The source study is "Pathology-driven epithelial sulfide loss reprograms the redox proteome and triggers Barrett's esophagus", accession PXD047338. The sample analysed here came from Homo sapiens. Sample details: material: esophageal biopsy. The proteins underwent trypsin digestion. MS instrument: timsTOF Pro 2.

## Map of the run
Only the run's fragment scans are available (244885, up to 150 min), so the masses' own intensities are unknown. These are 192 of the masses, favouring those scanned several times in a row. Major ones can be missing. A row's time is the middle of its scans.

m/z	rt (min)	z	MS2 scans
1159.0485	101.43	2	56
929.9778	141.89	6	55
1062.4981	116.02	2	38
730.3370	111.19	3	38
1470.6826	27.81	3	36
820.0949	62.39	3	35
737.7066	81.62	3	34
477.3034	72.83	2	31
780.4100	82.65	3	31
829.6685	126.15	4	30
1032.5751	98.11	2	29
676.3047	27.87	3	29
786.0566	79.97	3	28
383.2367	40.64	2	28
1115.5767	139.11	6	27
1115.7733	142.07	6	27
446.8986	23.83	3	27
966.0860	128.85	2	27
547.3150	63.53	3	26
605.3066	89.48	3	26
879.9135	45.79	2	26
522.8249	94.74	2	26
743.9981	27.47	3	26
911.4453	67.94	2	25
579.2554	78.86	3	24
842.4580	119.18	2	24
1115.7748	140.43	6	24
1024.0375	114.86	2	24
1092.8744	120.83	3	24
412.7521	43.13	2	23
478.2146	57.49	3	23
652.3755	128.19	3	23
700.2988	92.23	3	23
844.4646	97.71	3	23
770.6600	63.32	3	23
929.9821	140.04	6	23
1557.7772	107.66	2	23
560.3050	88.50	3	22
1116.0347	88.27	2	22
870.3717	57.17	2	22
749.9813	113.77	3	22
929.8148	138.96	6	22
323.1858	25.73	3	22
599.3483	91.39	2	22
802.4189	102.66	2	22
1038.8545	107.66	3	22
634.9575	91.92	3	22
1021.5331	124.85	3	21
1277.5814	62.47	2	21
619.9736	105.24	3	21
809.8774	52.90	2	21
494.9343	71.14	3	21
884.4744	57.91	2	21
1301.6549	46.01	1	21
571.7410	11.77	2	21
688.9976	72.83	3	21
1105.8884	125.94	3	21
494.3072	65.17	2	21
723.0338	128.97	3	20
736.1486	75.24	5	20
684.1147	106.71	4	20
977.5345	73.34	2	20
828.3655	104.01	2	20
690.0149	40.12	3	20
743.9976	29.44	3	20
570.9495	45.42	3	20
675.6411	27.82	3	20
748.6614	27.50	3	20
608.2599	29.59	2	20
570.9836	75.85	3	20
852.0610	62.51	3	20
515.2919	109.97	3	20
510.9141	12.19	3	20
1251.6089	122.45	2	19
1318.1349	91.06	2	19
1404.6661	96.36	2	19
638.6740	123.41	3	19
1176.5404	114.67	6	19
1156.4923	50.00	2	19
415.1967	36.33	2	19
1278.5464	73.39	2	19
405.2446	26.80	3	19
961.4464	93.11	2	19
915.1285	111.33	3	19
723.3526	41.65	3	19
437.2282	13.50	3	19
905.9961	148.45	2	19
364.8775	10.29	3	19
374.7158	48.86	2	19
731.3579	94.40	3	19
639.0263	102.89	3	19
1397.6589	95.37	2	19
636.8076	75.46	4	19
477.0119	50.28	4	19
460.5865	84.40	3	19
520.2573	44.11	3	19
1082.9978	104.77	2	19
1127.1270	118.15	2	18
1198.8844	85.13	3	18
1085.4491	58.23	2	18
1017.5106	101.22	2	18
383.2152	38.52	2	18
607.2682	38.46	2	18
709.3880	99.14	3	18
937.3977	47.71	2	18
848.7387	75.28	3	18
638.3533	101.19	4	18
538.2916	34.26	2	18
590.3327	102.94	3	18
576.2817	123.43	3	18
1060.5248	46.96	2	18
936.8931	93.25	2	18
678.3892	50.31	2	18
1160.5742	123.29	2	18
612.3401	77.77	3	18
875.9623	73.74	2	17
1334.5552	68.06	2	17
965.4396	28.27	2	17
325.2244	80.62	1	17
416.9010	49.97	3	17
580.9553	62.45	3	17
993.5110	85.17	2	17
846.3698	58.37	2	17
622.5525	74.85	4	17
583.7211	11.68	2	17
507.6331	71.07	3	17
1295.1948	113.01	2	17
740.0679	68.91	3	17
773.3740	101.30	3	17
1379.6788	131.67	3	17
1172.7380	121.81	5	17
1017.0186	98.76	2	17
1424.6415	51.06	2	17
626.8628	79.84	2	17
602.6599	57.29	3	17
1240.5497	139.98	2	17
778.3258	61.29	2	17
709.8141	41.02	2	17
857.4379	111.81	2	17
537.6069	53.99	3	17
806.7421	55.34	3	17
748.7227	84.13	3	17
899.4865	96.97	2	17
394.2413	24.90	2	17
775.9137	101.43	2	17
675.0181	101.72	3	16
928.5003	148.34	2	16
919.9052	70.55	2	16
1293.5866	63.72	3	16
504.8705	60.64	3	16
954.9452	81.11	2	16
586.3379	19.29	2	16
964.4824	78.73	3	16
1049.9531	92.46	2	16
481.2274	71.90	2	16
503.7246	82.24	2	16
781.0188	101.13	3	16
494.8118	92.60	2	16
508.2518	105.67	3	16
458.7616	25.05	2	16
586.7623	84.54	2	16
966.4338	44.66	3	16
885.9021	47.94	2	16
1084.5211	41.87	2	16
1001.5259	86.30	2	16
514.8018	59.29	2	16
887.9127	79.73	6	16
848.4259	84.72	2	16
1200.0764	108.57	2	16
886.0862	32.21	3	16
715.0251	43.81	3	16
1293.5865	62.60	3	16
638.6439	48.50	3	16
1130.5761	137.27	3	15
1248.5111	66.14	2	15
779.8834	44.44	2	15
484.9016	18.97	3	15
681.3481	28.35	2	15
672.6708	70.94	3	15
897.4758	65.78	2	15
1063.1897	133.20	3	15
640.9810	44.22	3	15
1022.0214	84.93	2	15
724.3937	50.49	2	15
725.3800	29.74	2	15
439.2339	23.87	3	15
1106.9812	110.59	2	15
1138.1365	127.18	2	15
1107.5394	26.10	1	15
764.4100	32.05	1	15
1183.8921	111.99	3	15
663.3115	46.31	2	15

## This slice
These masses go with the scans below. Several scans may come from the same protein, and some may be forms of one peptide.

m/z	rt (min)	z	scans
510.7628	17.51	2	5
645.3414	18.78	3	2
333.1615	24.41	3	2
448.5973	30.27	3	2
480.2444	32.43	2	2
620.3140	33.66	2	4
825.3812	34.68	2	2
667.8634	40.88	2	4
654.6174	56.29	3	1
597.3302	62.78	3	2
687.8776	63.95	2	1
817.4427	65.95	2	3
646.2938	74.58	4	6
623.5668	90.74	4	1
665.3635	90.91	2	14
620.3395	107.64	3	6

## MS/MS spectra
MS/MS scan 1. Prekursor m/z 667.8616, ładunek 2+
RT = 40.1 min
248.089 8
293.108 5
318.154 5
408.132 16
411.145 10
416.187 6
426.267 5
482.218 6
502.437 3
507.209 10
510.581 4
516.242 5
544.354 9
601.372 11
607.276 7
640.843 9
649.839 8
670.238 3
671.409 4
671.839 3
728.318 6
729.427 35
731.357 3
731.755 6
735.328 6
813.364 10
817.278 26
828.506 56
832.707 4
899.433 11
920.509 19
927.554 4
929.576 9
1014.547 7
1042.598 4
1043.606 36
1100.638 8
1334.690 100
Explained peaks: [(544.354, "y4+"), (601.372, "y5+ +G"), (729.427, "y6+ +Q"), (828.506, "y7+ +V"), (927.554, "y8+ +V"), (1042.598, "y9+ +D"), (293.108, "b2+ +YE"), (408.132, "b3+ +D"), (507.209, "b4+ +V"), (1334.690, "p+")]
First choice: YEDVVQGLQKR
Confidence: strong, 90%
Protein: Periplakin (PPL, O60437)

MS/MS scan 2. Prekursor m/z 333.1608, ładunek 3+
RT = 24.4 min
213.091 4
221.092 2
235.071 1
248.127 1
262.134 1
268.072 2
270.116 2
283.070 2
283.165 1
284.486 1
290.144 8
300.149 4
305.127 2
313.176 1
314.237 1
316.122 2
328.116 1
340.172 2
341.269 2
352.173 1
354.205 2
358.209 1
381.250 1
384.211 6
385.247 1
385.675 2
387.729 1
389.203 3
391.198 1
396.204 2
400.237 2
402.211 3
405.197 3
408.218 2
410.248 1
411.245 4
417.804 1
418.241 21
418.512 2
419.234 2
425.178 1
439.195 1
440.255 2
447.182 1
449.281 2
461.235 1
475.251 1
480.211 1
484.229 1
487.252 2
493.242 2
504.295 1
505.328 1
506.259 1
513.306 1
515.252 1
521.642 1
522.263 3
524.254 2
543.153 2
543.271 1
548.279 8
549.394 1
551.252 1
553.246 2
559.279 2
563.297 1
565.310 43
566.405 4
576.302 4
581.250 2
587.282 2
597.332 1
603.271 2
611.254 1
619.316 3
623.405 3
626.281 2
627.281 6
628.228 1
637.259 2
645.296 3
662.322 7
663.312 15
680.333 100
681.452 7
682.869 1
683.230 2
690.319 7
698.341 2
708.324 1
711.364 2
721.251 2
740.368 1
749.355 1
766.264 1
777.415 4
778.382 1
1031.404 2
Explained peaks: [(290.144, "y2+ +DR"), (418.241, "y3+ +K"), (565.310, "y4+ +F"), (680.333, "y5+ +D"), (389.203, "y6++ +P"), (221.092, "b2+ +YG"), (708.324, "b6+"), (400.237, "y3-H2O+"), (548.279, "y4-NH3+"), (662.322, "y5-H2O+"), (663.312, "y5-NH3+"), (690.319, "b6-H2O+"), (391.198, "internal DFK")]
First choice: YGPDFKDR
Confidence: very strong, 99%
Protein: Periplakin (PPL, O60437)

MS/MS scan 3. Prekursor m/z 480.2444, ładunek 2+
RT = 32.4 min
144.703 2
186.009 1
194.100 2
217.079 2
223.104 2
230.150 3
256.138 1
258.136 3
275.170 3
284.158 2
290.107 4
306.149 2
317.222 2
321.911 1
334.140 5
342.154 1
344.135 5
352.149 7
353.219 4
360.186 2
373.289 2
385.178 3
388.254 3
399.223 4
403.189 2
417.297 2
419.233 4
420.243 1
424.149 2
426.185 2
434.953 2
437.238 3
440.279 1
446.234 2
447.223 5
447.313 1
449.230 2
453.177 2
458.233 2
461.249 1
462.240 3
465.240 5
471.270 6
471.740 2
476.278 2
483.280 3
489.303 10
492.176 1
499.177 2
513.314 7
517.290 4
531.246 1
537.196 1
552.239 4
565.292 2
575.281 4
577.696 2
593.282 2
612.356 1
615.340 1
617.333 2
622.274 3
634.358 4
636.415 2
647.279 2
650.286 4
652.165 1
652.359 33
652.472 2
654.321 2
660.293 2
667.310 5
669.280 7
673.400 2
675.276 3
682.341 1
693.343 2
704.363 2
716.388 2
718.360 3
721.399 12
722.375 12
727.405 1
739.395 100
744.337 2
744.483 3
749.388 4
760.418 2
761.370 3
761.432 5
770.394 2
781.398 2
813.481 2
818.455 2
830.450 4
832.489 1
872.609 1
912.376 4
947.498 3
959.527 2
Explained peaks: [(275.170, "y2+ +QK"), (388.254, "y3+ +L"), (489.303, "y4+ +T"), (652.359, "y5+ +Y"), (739.395, "y6+ +S"), (634.358, "y5-H2O+"), (722.375, "y6-NH3+"), (453.177, "b4-H2O+"), (667.310, "b6-H2O+"), (334.140, "internal SYT-H2O"), (352.149, "internal SYT")]
First choice: GYSYTLQK
Confidence: very strong, 99%
Protein: Periplakin (PPL, O60437)

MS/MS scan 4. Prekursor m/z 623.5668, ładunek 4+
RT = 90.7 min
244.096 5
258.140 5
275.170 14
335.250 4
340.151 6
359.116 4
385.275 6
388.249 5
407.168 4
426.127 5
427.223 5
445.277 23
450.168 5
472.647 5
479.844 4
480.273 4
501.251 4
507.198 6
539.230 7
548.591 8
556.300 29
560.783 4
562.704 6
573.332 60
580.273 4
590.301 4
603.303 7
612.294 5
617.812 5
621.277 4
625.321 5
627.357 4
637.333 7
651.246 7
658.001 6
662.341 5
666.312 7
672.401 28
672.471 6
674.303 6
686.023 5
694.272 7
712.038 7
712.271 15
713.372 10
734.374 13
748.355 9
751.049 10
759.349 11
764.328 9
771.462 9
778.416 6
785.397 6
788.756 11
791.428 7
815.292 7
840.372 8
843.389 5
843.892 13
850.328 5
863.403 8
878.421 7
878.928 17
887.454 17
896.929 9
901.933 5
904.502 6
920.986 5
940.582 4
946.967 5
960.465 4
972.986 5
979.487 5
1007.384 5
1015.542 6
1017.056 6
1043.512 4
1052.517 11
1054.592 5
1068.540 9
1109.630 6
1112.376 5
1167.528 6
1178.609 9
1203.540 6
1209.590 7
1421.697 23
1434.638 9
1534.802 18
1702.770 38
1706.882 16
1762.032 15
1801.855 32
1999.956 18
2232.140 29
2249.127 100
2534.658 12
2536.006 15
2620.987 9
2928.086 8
Explained peaks: [(275.170, "y2+ +QK"), (388.249, "y3+ +L"), (445.277, "y4+ +G"), (573.332, "y5+ +Q"), (672.401, "y6+ +V"), (771.462, "y7+ +V"), (1015.542, "y9+ +ED"), (1178.609, "y10+ +Y"), (1534.802, "y13+ +LDK"), (712.038, "y18+++"), (2249.127, "y19+ +D"), (1052.517, "b18++"), (258.140, "y2-NH3+"), (556.300, "y5-NH3+"), (340.151, "b3-H2O+"), (712.271, "b6-H2O+"), (840.372, "b7-H2O+"), (1702.770, "b14-H2O+"), (1801.855, "b15-H2O+"), (901.933, "b15-NH3++"), (1043.512, "b18-H2O++"), (359.116, "internal DDQ")]
First choice: ELDDQEKVLDKYEDVVQGLQK
Confidence: very strong, 99%
Protein: Periplakin (PPL, O60437)

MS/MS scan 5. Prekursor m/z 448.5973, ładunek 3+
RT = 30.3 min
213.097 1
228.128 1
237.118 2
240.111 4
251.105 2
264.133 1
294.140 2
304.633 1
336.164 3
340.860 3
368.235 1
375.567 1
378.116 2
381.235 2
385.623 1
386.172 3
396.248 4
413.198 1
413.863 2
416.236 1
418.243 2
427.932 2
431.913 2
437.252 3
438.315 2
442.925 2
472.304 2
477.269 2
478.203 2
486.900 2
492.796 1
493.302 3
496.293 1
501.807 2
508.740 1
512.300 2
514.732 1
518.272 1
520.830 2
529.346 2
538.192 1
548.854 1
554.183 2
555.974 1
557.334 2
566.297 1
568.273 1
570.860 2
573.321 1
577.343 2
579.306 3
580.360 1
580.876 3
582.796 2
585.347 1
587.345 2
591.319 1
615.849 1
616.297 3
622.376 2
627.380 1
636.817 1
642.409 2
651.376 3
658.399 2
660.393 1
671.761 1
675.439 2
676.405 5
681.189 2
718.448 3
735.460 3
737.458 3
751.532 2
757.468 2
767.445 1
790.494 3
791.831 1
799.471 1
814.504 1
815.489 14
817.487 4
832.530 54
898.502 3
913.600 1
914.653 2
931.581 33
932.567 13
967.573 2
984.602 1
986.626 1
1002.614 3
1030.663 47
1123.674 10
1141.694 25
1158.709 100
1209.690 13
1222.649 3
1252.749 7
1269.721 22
Explained peaks: [(622.376, "y4+"), (735.460, "y5+ +L"), (368.235, "y5++"), (832.530, "y6+ +P"), (931.581, "y7+ +V"), (1030.663, "y8+ +V"), (1158.709, "y9+ +Q"), (585.347, "b10++"), (718.448, "y5-NH3+"), (815.489, "y6-NH3+"), (1141.694, "y9-NH3+"), (1269.721, "y10-NH3+"), (591.319, "b6-H2O+"), (442.925, "p-NH3+++"), (658.399, "internal PLKYR")]
First choice: GQQVVPLKYRR
Confidence: very strong, 98%
Protein: Periplakin (PPL, O60437)

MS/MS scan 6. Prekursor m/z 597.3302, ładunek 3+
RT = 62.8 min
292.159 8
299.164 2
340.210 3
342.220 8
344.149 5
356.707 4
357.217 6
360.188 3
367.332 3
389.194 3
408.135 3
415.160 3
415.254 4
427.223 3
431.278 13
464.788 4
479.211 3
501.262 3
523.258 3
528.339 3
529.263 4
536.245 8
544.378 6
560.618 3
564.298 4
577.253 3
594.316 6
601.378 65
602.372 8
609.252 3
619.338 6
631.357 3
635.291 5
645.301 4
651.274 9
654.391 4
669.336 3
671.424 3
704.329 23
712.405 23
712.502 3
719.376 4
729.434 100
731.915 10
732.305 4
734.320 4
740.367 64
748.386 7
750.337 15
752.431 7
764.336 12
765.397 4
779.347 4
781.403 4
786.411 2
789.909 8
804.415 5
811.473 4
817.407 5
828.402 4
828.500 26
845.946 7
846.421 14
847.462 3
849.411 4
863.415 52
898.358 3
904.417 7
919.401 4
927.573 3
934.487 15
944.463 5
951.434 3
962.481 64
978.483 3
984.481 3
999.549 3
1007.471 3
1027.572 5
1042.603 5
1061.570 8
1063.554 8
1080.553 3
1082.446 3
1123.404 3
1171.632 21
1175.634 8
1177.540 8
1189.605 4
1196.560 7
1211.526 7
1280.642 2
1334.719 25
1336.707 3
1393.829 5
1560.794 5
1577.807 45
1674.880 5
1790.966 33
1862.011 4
Against scan 1, this peptide measures about 455.26 Da heavier. Shared peaks include that scan's y5+, y6+, y7+, y8+ and y9+. Shifted by that mass: that scan's b2+ to 748.386 (b6+ here), b4+ to 962.481 (b8+ here).
Explained peaks: [(431.278, "y3+ +QKR"), (601.378, "y5+ +GL"), (729.434, "y6+ +Q"), (828.500, "y7+ +V"), (927.573, "y8+ +V"), (1042.603, "y9+ +D"), (1171.632, "y10+ +E"), (1334.719, "y11+ +Y"), (731.915, "y12++ +K"), (1577.807, "y13+ +D"), (845.946, "y14++ +L"), (619.338, "b5+"), (748.386, "b6+ +E"), (863.415, "b7+ +D"), (962.481, "b8+ +V"), (1061.570, "b9+ +V"), (1189.605, "b10+ +Q"), (712.405, "y6-NH3+"), (356.707, "y6-NH3++"), (811.473, "y7-NH3+"), (1560.794, "y13-NH3+"), (944.463, "b8-H2O+"), (934.487, "a8+")]
First choice: VLDKYEDVVQGLQKR
Confidence: very strong, 99%
Protein: Periplakin (PPL, O60437)

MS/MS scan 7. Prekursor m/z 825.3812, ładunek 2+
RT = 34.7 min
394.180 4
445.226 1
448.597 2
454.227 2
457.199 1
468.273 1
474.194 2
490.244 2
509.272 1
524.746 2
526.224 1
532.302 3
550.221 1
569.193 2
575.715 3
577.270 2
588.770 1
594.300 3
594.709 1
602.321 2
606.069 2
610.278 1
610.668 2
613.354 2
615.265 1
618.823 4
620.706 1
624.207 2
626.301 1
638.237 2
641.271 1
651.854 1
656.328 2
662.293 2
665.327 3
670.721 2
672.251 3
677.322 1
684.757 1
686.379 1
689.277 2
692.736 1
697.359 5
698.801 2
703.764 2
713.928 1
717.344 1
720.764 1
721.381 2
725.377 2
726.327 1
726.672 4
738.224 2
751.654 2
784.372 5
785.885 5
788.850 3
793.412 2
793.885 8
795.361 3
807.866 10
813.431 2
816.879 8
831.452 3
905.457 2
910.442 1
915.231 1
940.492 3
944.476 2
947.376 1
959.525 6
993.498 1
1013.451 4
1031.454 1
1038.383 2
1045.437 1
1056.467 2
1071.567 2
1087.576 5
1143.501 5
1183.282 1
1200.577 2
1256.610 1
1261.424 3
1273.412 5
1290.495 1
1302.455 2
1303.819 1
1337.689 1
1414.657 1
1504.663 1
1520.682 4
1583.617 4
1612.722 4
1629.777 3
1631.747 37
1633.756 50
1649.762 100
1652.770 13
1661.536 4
Explained peaks: [(1056.467, "y8+"), (1143.501, "y9+ +S"), (1256.610, "y10+ +L"), (394.180, "b3+ +QQH"), (594.300, "b5+ +LS"), (1200.577, "b10+"), (1504.663, "y12-NH3+"), (490.244, "b4-NH3+"), (577.270, "b5-NH3+"), (905.457, "b8-NH3+"), (816.879, "p-NH3++"), (1649.762, "p+")]
First choice: QQHLSSLQDYM[Oxidation]QR
Confidence: strong, 90%
Protein: Periplakin (PPL, O60437)

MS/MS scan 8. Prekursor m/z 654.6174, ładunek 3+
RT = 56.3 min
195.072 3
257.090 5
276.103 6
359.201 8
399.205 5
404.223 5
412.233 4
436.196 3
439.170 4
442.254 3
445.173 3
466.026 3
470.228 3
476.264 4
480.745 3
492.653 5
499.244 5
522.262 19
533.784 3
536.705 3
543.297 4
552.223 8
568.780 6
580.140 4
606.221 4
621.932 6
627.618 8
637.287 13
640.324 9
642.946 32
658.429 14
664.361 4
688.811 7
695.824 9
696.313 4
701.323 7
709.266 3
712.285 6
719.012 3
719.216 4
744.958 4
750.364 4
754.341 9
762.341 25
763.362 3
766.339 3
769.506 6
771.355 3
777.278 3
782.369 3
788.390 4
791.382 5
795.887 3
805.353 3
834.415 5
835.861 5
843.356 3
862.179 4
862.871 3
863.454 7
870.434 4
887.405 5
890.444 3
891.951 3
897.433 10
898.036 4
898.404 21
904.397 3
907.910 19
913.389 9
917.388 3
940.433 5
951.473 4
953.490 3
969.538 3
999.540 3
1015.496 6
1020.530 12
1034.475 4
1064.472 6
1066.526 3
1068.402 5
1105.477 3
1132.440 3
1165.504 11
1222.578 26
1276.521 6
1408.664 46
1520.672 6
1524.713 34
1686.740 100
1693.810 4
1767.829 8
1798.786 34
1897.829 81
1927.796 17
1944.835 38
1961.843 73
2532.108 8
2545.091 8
Explained peaks: [(359.201, "y3+ +PSR"), (522.262, "y4+ +Y"), (637.287, "y5+ +D"), (750.364, "y6+ +L"), (1020.530, "y8+ +RN"), (1222.578, "y10+ +SD"), (1408.664, "y11+ +W"), (762.341, "y12++ +D"), (1686.740, "y13+ +Y"), (907.910, "y14++ +Q"), (276.103, "b2+ +M[Oxidation]Q"), (439.170, "b3+ +Y"), (695.824, "y11-H2O++"), (696.313, "y11-NH3++"), (712.285, "b11-NH3++"), (1961.843, "p+")]
First choice: M[Oxidation]QYDWSDRNLDYPSR
Confidence: very strong, 99%
Protein: Periplakin (PPL, O60437)

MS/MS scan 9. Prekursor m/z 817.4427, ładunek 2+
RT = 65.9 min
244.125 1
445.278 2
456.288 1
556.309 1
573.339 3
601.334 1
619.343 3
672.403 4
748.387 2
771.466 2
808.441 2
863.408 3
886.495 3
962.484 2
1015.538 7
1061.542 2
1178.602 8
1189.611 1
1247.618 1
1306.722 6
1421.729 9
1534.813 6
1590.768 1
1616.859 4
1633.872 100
Compared with scan 6, the neutral mass is about 156.10 Da lighter. The peaks in common include that scan's b5+, b6+, b7+, b8+ and b10+. Moved by the same mass: scan 6's y5+ to 445.278 (y4+ here), y6+ to 573.339 (y5+ here), y7+ to 672.403 (y6+ here), y8+ to 771.466 (y7+ here), y9+ to 886.495 (y8+ here).
Explained peaks: [(445.278, "y4+"), (573.339, "y5+ +Q"), (672.403, "y6+ +V"), (771.466, "y7+ +V"), (886.495, "y8+ +D"), (1015.538, "y9+ +E"), (1178.602, "y10+ +Y"), (1306.722, "y11+ +K"), (1421.729, "y12+ +D"), (1534.813, "y13+ +L"), (456.288, "b4+"), (619.343, "b5+ +Y"), (748.387, "b6+ +E"), (863.408, "b7+ +D"), (962.484, "b8+ +V"), (1061.542, "b9+ +V"), (1189.611, "b10+ +Q"), (556.309, "y5-NH3+"), (601.334, "b5-H2O+"), (808.441, "p-H2O++"), (1633.872, "p+")]
First choice: VLDKYEDVVQGLQK
Confidence: very strong, 99%
Protein: Periplakin (PPL, O60437)

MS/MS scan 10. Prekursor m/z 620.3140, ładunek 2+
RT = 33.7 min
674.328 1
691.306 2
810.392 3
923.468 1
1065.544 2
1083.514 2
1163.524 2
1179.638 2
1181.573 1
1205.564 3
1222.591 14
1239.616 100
Explained peaks: [(1083.514, "y8+"), (691.306, "b5+"), (1239.616, "p+")]
First choice: RQYENFINR
Confidence: strong, 90%
Protein: Periplakin (PPL, O60437)

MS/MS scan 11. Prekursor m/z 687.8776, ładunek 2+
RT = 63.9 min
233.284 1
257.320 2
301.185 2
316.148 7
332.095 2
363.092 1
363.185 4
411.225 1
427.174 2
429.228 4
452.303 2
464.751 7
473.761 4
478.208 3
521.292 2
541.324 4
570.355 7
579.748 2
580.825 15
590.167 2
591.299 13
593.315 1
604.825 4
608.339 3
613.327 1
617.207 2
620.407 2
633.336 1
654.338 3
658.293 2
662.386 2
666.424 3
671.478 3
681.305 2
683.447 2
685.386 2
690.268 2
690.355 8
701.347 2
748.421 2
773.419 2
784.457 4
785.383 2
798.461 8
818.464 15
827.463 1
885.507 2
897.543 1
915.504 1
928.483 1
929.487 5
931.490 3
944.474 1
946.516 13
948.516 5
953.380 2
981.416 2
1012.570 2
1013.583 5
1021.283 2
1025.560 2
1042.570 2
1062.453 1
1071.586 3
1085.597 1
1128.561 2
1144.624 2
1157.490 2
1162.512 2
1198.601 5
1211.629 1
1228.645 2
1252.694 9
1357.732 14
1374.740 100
Explained peaks: [(363.185, "y3+ +SEK"), (478.208, "y4+ +D"), (591.299, "y5+ +L"), (690.355, "y6+ +V"), (818.464, "y7+ +K"), (946.516, "y8+ +Q"), (473.761, "y8++"), (580.825, "y10++ +TL"), (316.148, "b3+ +DVT"), (429.228, "b4+ +L"), (685.386, "b6+ +QK"), (784.457, "b7+ +V"), (897.543, "b8+ +L"), (1012.570, "b9+ +D"), (1228.645, "b11+ +SE"), (929.487, "y8-NH3+"), (464.751, "y8-H2O++"), (1042.570, "y9-NH3+"), (521.292, "y9-H2O++"), (411.225, "b4-H2O+"), (1211.629, "b11-NH3+"), (1374.740, "p+")]
First choice: DVTLQKVLDSEK
Confidence: very strong, 99%
Protein: Periplakin (PPL, O60437)

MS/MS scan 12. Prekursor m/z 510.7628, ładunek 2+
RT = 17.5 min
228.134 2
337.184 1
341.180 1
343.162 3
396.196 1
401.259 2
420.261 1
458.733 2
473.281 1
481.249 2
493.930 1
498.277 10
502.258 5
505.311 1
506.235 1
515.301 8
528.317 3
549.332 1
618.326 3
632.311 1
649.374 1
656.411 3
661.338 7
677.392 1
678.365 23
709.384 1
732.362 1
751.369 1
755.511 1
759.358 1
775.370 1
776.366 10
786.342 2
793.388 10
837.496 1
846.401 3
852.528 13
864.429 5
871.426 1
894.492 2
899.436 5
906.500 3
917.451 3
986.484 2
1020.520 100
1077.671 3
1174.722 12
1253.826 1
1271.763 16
Explained peaks: [(515.301, "y4+"), (678.365, "y5+ +Y"), (793.388, "y6+ +D"), (228.134, "b2+ +NL"), (343.162, "b3+ +D"), (846.401, "b7+"), (498.277, "y4-NH3+"), (661.338, "y5-NH3+"), (775.370, "y6-H2O+"), (776.366, "y6-NH3+"), (502.258, "p-NH3++"), (1020.520, "p+")]
First choice: NLDYPSRR
Confidence: very strong, 98%
Protein: Periplakin (PPL, O60437)

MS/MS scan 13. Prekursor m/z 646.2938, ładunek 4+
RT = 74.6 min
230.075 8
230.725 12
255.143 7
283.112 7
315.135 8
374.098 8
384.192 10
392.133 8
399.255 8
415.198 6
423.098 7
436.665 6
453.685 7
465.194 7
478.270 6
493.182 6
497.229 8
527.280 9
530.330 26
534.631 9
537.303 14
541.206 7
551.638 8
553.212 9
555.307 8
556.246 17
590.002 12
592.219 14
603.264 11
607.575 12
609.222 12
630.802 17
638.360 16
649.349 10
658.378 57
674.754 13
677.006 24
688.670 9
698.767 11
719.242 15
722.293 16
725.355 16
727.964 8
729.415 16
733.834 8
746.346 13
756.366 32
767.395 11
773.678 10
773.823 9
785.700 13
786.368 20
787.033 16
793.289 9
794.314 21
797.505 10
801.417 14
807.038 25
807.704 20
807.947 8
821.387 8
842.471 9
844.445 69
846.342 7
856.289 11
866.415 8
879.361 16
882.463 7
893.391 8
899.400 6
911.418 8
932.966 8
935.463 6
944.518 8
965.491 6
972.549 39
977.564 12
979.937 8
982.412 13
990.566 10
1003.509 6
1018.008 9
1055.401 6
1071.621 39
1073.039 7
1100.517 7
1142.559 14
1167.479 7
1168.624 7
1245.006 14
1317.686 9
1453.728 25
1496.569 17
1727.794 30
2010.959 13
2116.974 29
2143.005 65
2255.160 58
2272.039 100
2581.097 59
Explained peaks: [(530.330, "y4+"), (658.378, "y5+ +Q"), (729.415, "y6+ +A"), (844.445, "y7+ +D"), (972.549, "y8+ +K"), (1071.621, "y9+ +V"), (932.966, "y15++"), (2143.005, "y17+ +DY"), (2272.039, "y18+ +E"), (807.038, "y19+++ +M[Oxidation]"), (698.767, "b10++"), (727.964, "b17+++"), (478.270, "y8-NH3++"), (1168.624, "y10-H2O+"), (649.349, "y11-H2O++"), (2010.959, "y16-NH3+"), (283.112, "a2+")]
First choice: YM[Oxidation]EDYHQFHEDVKDAQELLR
Confidence: very strong, 99%
Protein: Periplakin (PPL, O60437)

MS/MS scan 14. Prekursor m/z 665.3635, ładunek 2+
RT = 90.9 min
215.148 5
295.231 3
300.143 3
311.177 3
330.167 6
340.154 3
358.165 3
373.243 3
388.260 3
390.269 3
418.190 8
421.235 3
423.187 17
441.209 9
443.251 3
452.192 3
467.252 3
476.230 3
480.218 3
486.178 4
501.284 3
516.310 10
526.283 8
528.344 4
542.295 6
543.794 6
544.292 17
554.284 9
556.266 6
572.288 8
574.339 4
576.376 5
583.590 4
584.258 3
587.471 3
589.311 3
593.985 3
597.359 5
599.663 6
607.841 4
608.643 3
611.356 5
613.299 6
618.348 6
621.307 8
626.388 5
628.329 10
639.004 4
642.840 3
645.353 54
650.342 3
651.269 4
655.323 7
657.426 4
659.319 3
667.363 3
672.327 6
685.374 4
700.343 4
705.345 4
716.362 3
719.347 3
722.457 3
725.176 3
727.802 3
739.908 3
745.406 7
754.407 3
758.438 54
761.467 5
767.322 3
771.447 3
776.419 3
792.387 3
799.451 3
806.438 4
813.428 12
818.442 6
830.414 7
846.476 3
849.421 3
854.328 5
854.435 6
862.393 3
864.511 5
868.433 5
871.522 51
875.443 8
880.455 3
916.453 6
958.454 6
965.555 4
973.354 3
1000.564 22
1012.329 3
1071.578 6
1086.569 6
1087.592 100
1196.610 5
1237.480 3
Explained peaks: [(388.260, "y3+ +LQK"), (516.310, "y4+ +Q"), (645.353, "y5+ +E"), (758.438, "y6+ +I"), (871.522, "y7+ +L"), (1000.564, "y8+ +E"), (1087.592, "y9+ +S"), (330.167, "b3+ +ELS"), (572.288, "b5+ +EL"), (685.374, "b6+ +I"), (628.329, "y5-NH3+"), (554.284, "b5-H2O+"), (667.363, "b6-H2O+"), (544.292, "a5+"), (443.251, "internal LSEL")]
First choice: ELSELIEQLQK
Confidence: very strong, 99%
Protein: Periplakin (PPL, O60437)

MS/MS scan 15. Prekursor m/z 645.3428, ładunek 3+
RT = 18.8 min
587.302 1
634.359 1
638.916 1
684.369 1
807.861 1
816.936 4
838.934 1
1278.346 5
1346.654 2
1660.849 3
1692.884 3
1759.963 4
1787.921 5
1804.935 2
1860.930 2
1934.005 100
Explained peaks: [(1692.884, "y14+"), (1346.654, "b11+"), (1787.921, "b15+")]
First choice: LQEGRQPEHRDVTLQK
Confidence: weak, 60%
Protein: Periplakin (PPL, O60437), if the peptide is right

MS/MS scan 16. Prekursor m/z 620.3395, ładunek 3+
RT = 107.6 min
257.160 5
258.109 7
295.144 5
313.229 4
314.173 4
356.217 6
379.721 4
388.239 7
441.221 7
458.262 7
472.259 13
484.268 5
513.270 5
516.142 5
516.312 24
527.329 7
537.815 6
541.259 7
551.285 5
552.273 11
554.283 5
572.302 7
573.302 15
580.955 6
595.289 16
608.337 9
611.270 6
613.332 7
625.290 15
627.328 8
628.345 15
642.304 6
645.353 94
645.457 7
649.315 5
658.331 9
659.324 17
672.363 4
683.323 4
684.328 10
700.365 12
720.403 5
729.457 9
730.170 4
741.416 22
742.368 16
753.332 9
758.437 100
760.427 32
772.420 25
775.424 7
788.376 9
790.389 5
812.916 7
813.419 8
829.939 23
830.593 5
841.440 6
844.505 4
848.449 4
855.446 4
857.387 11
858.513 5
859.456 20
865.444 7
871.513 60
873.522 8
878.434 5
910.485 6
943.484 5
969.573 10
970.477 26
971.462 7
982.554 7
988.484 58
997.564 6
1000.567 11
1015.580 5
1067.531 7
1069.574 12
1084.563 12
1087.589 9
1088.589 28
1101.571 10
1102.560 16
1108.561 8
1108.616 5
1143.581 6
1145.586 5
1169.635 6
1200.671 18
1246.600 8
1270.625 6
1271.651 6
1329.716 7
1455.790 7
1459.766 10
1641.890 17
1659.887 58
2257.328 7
Relative to scan 14, this peptide measures about 529.28 Da heavier. The peaks in common include that scan's y4+, y5+, y6+, y7+, y8+ and y9+. Shifted by that mass: that scan's b3+ to 859.456 (b8+ here), b5+ to 1101.571 (b10+ here).
Explained peaks: [(516.312, "y4+"), (645.353, "y5+ +E"), (758.437, "y6+ +I"), (379.721, "y6++"), (871.513, "y7+ +L"), (1000.567, "y8+ +E"), (1087.589, "y9+ +S"), (1200.671, "y10+ +L"), (1329.716, "y11+ +E"), (829.939, "y14++ +SNK"), (659.324, "b6+"), (772.420, "b7+ +L"), (859.456, "b8+ +S"), (988.484, "b9+ +E"), (1101.571, "b10+ +L"), (551.285, "b10++"), (672.363, "b12++ +IE"), (257.160, "y2-H2O+"), (314.173, "y5-H2O++"), (741.416, "y6-NH3+"), (982.554, "y8-H2O+"), (1069.574, "y9-H2O+"), (720.403, "y12-H2O++"), (1641.890, "y14-NH3+"), (513.270, "b5-NH3+"), (642.304, "b6-NH3+"), (841.440, "b8-H2O+"), (970.477, "b9-H2O+"), (971.462, "b9-NH3+"), (1084.563, "b10-NH3+"), (848.449, "b15-NH3++"), (258.109, "internal EQ"), (356.217, "internal ELI")]
First choice: SISNKELSELIEQLQK
Confidence: very strong, 99%
Protein: Periplakin (PPL, O60437)

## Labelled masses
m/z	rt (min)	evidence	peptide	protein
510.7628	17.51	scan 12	NLDYPSRR	PPL
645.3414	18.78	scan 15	LQEGRQPEHRDVTLQK (uncertain)	PPL, if the peptide is right
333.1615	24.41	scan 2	YGPDFKDR	PPL
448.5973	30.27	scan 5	GQQVVPLKYRR	PPL
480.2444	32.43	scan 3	GYSYTLQK	PPL
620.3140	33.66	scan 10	RQYENFINR	PPL
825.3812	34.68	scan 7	QQHLSSLQDYM[Oxidation]QR	PPL
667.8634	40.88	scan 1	YEDVVQGLQKR	PPL
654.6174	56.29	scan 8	M[Oxidation]QYDWSDRNLDYPSR	PPL
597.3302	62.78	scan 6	VLDKYEDVVQGLQKR	PPL
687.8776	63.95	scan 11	DVTLQKVLDSEK	PPL
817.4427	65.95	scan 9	VLDKYEDVVQGLQK	PPL
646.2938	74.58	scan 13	YM[Oxidation]EDYHQFHEDVKDAQELLR	PPL
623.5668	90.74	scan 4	ELDDQEKVLDKYEDVVQGLQK	PPL
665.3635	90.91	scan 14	ELSELIEQLQK	PPL
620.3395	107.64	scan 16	SISNKELSELIEQLQK	PPL

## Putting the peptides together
- Scans 1, 2, 3, 4, 5, 6, 7, 8, 9, 10, 11, 12, 13, 14 and 16: 15 peptides of Periplakin (PPL, O60437). These scans cover residues 21-36, 69-80, 209-221, 237-261, 318-337, 347-354, 363-395 and 420-427 of its 1756 residues. Scan 15 may belong here too.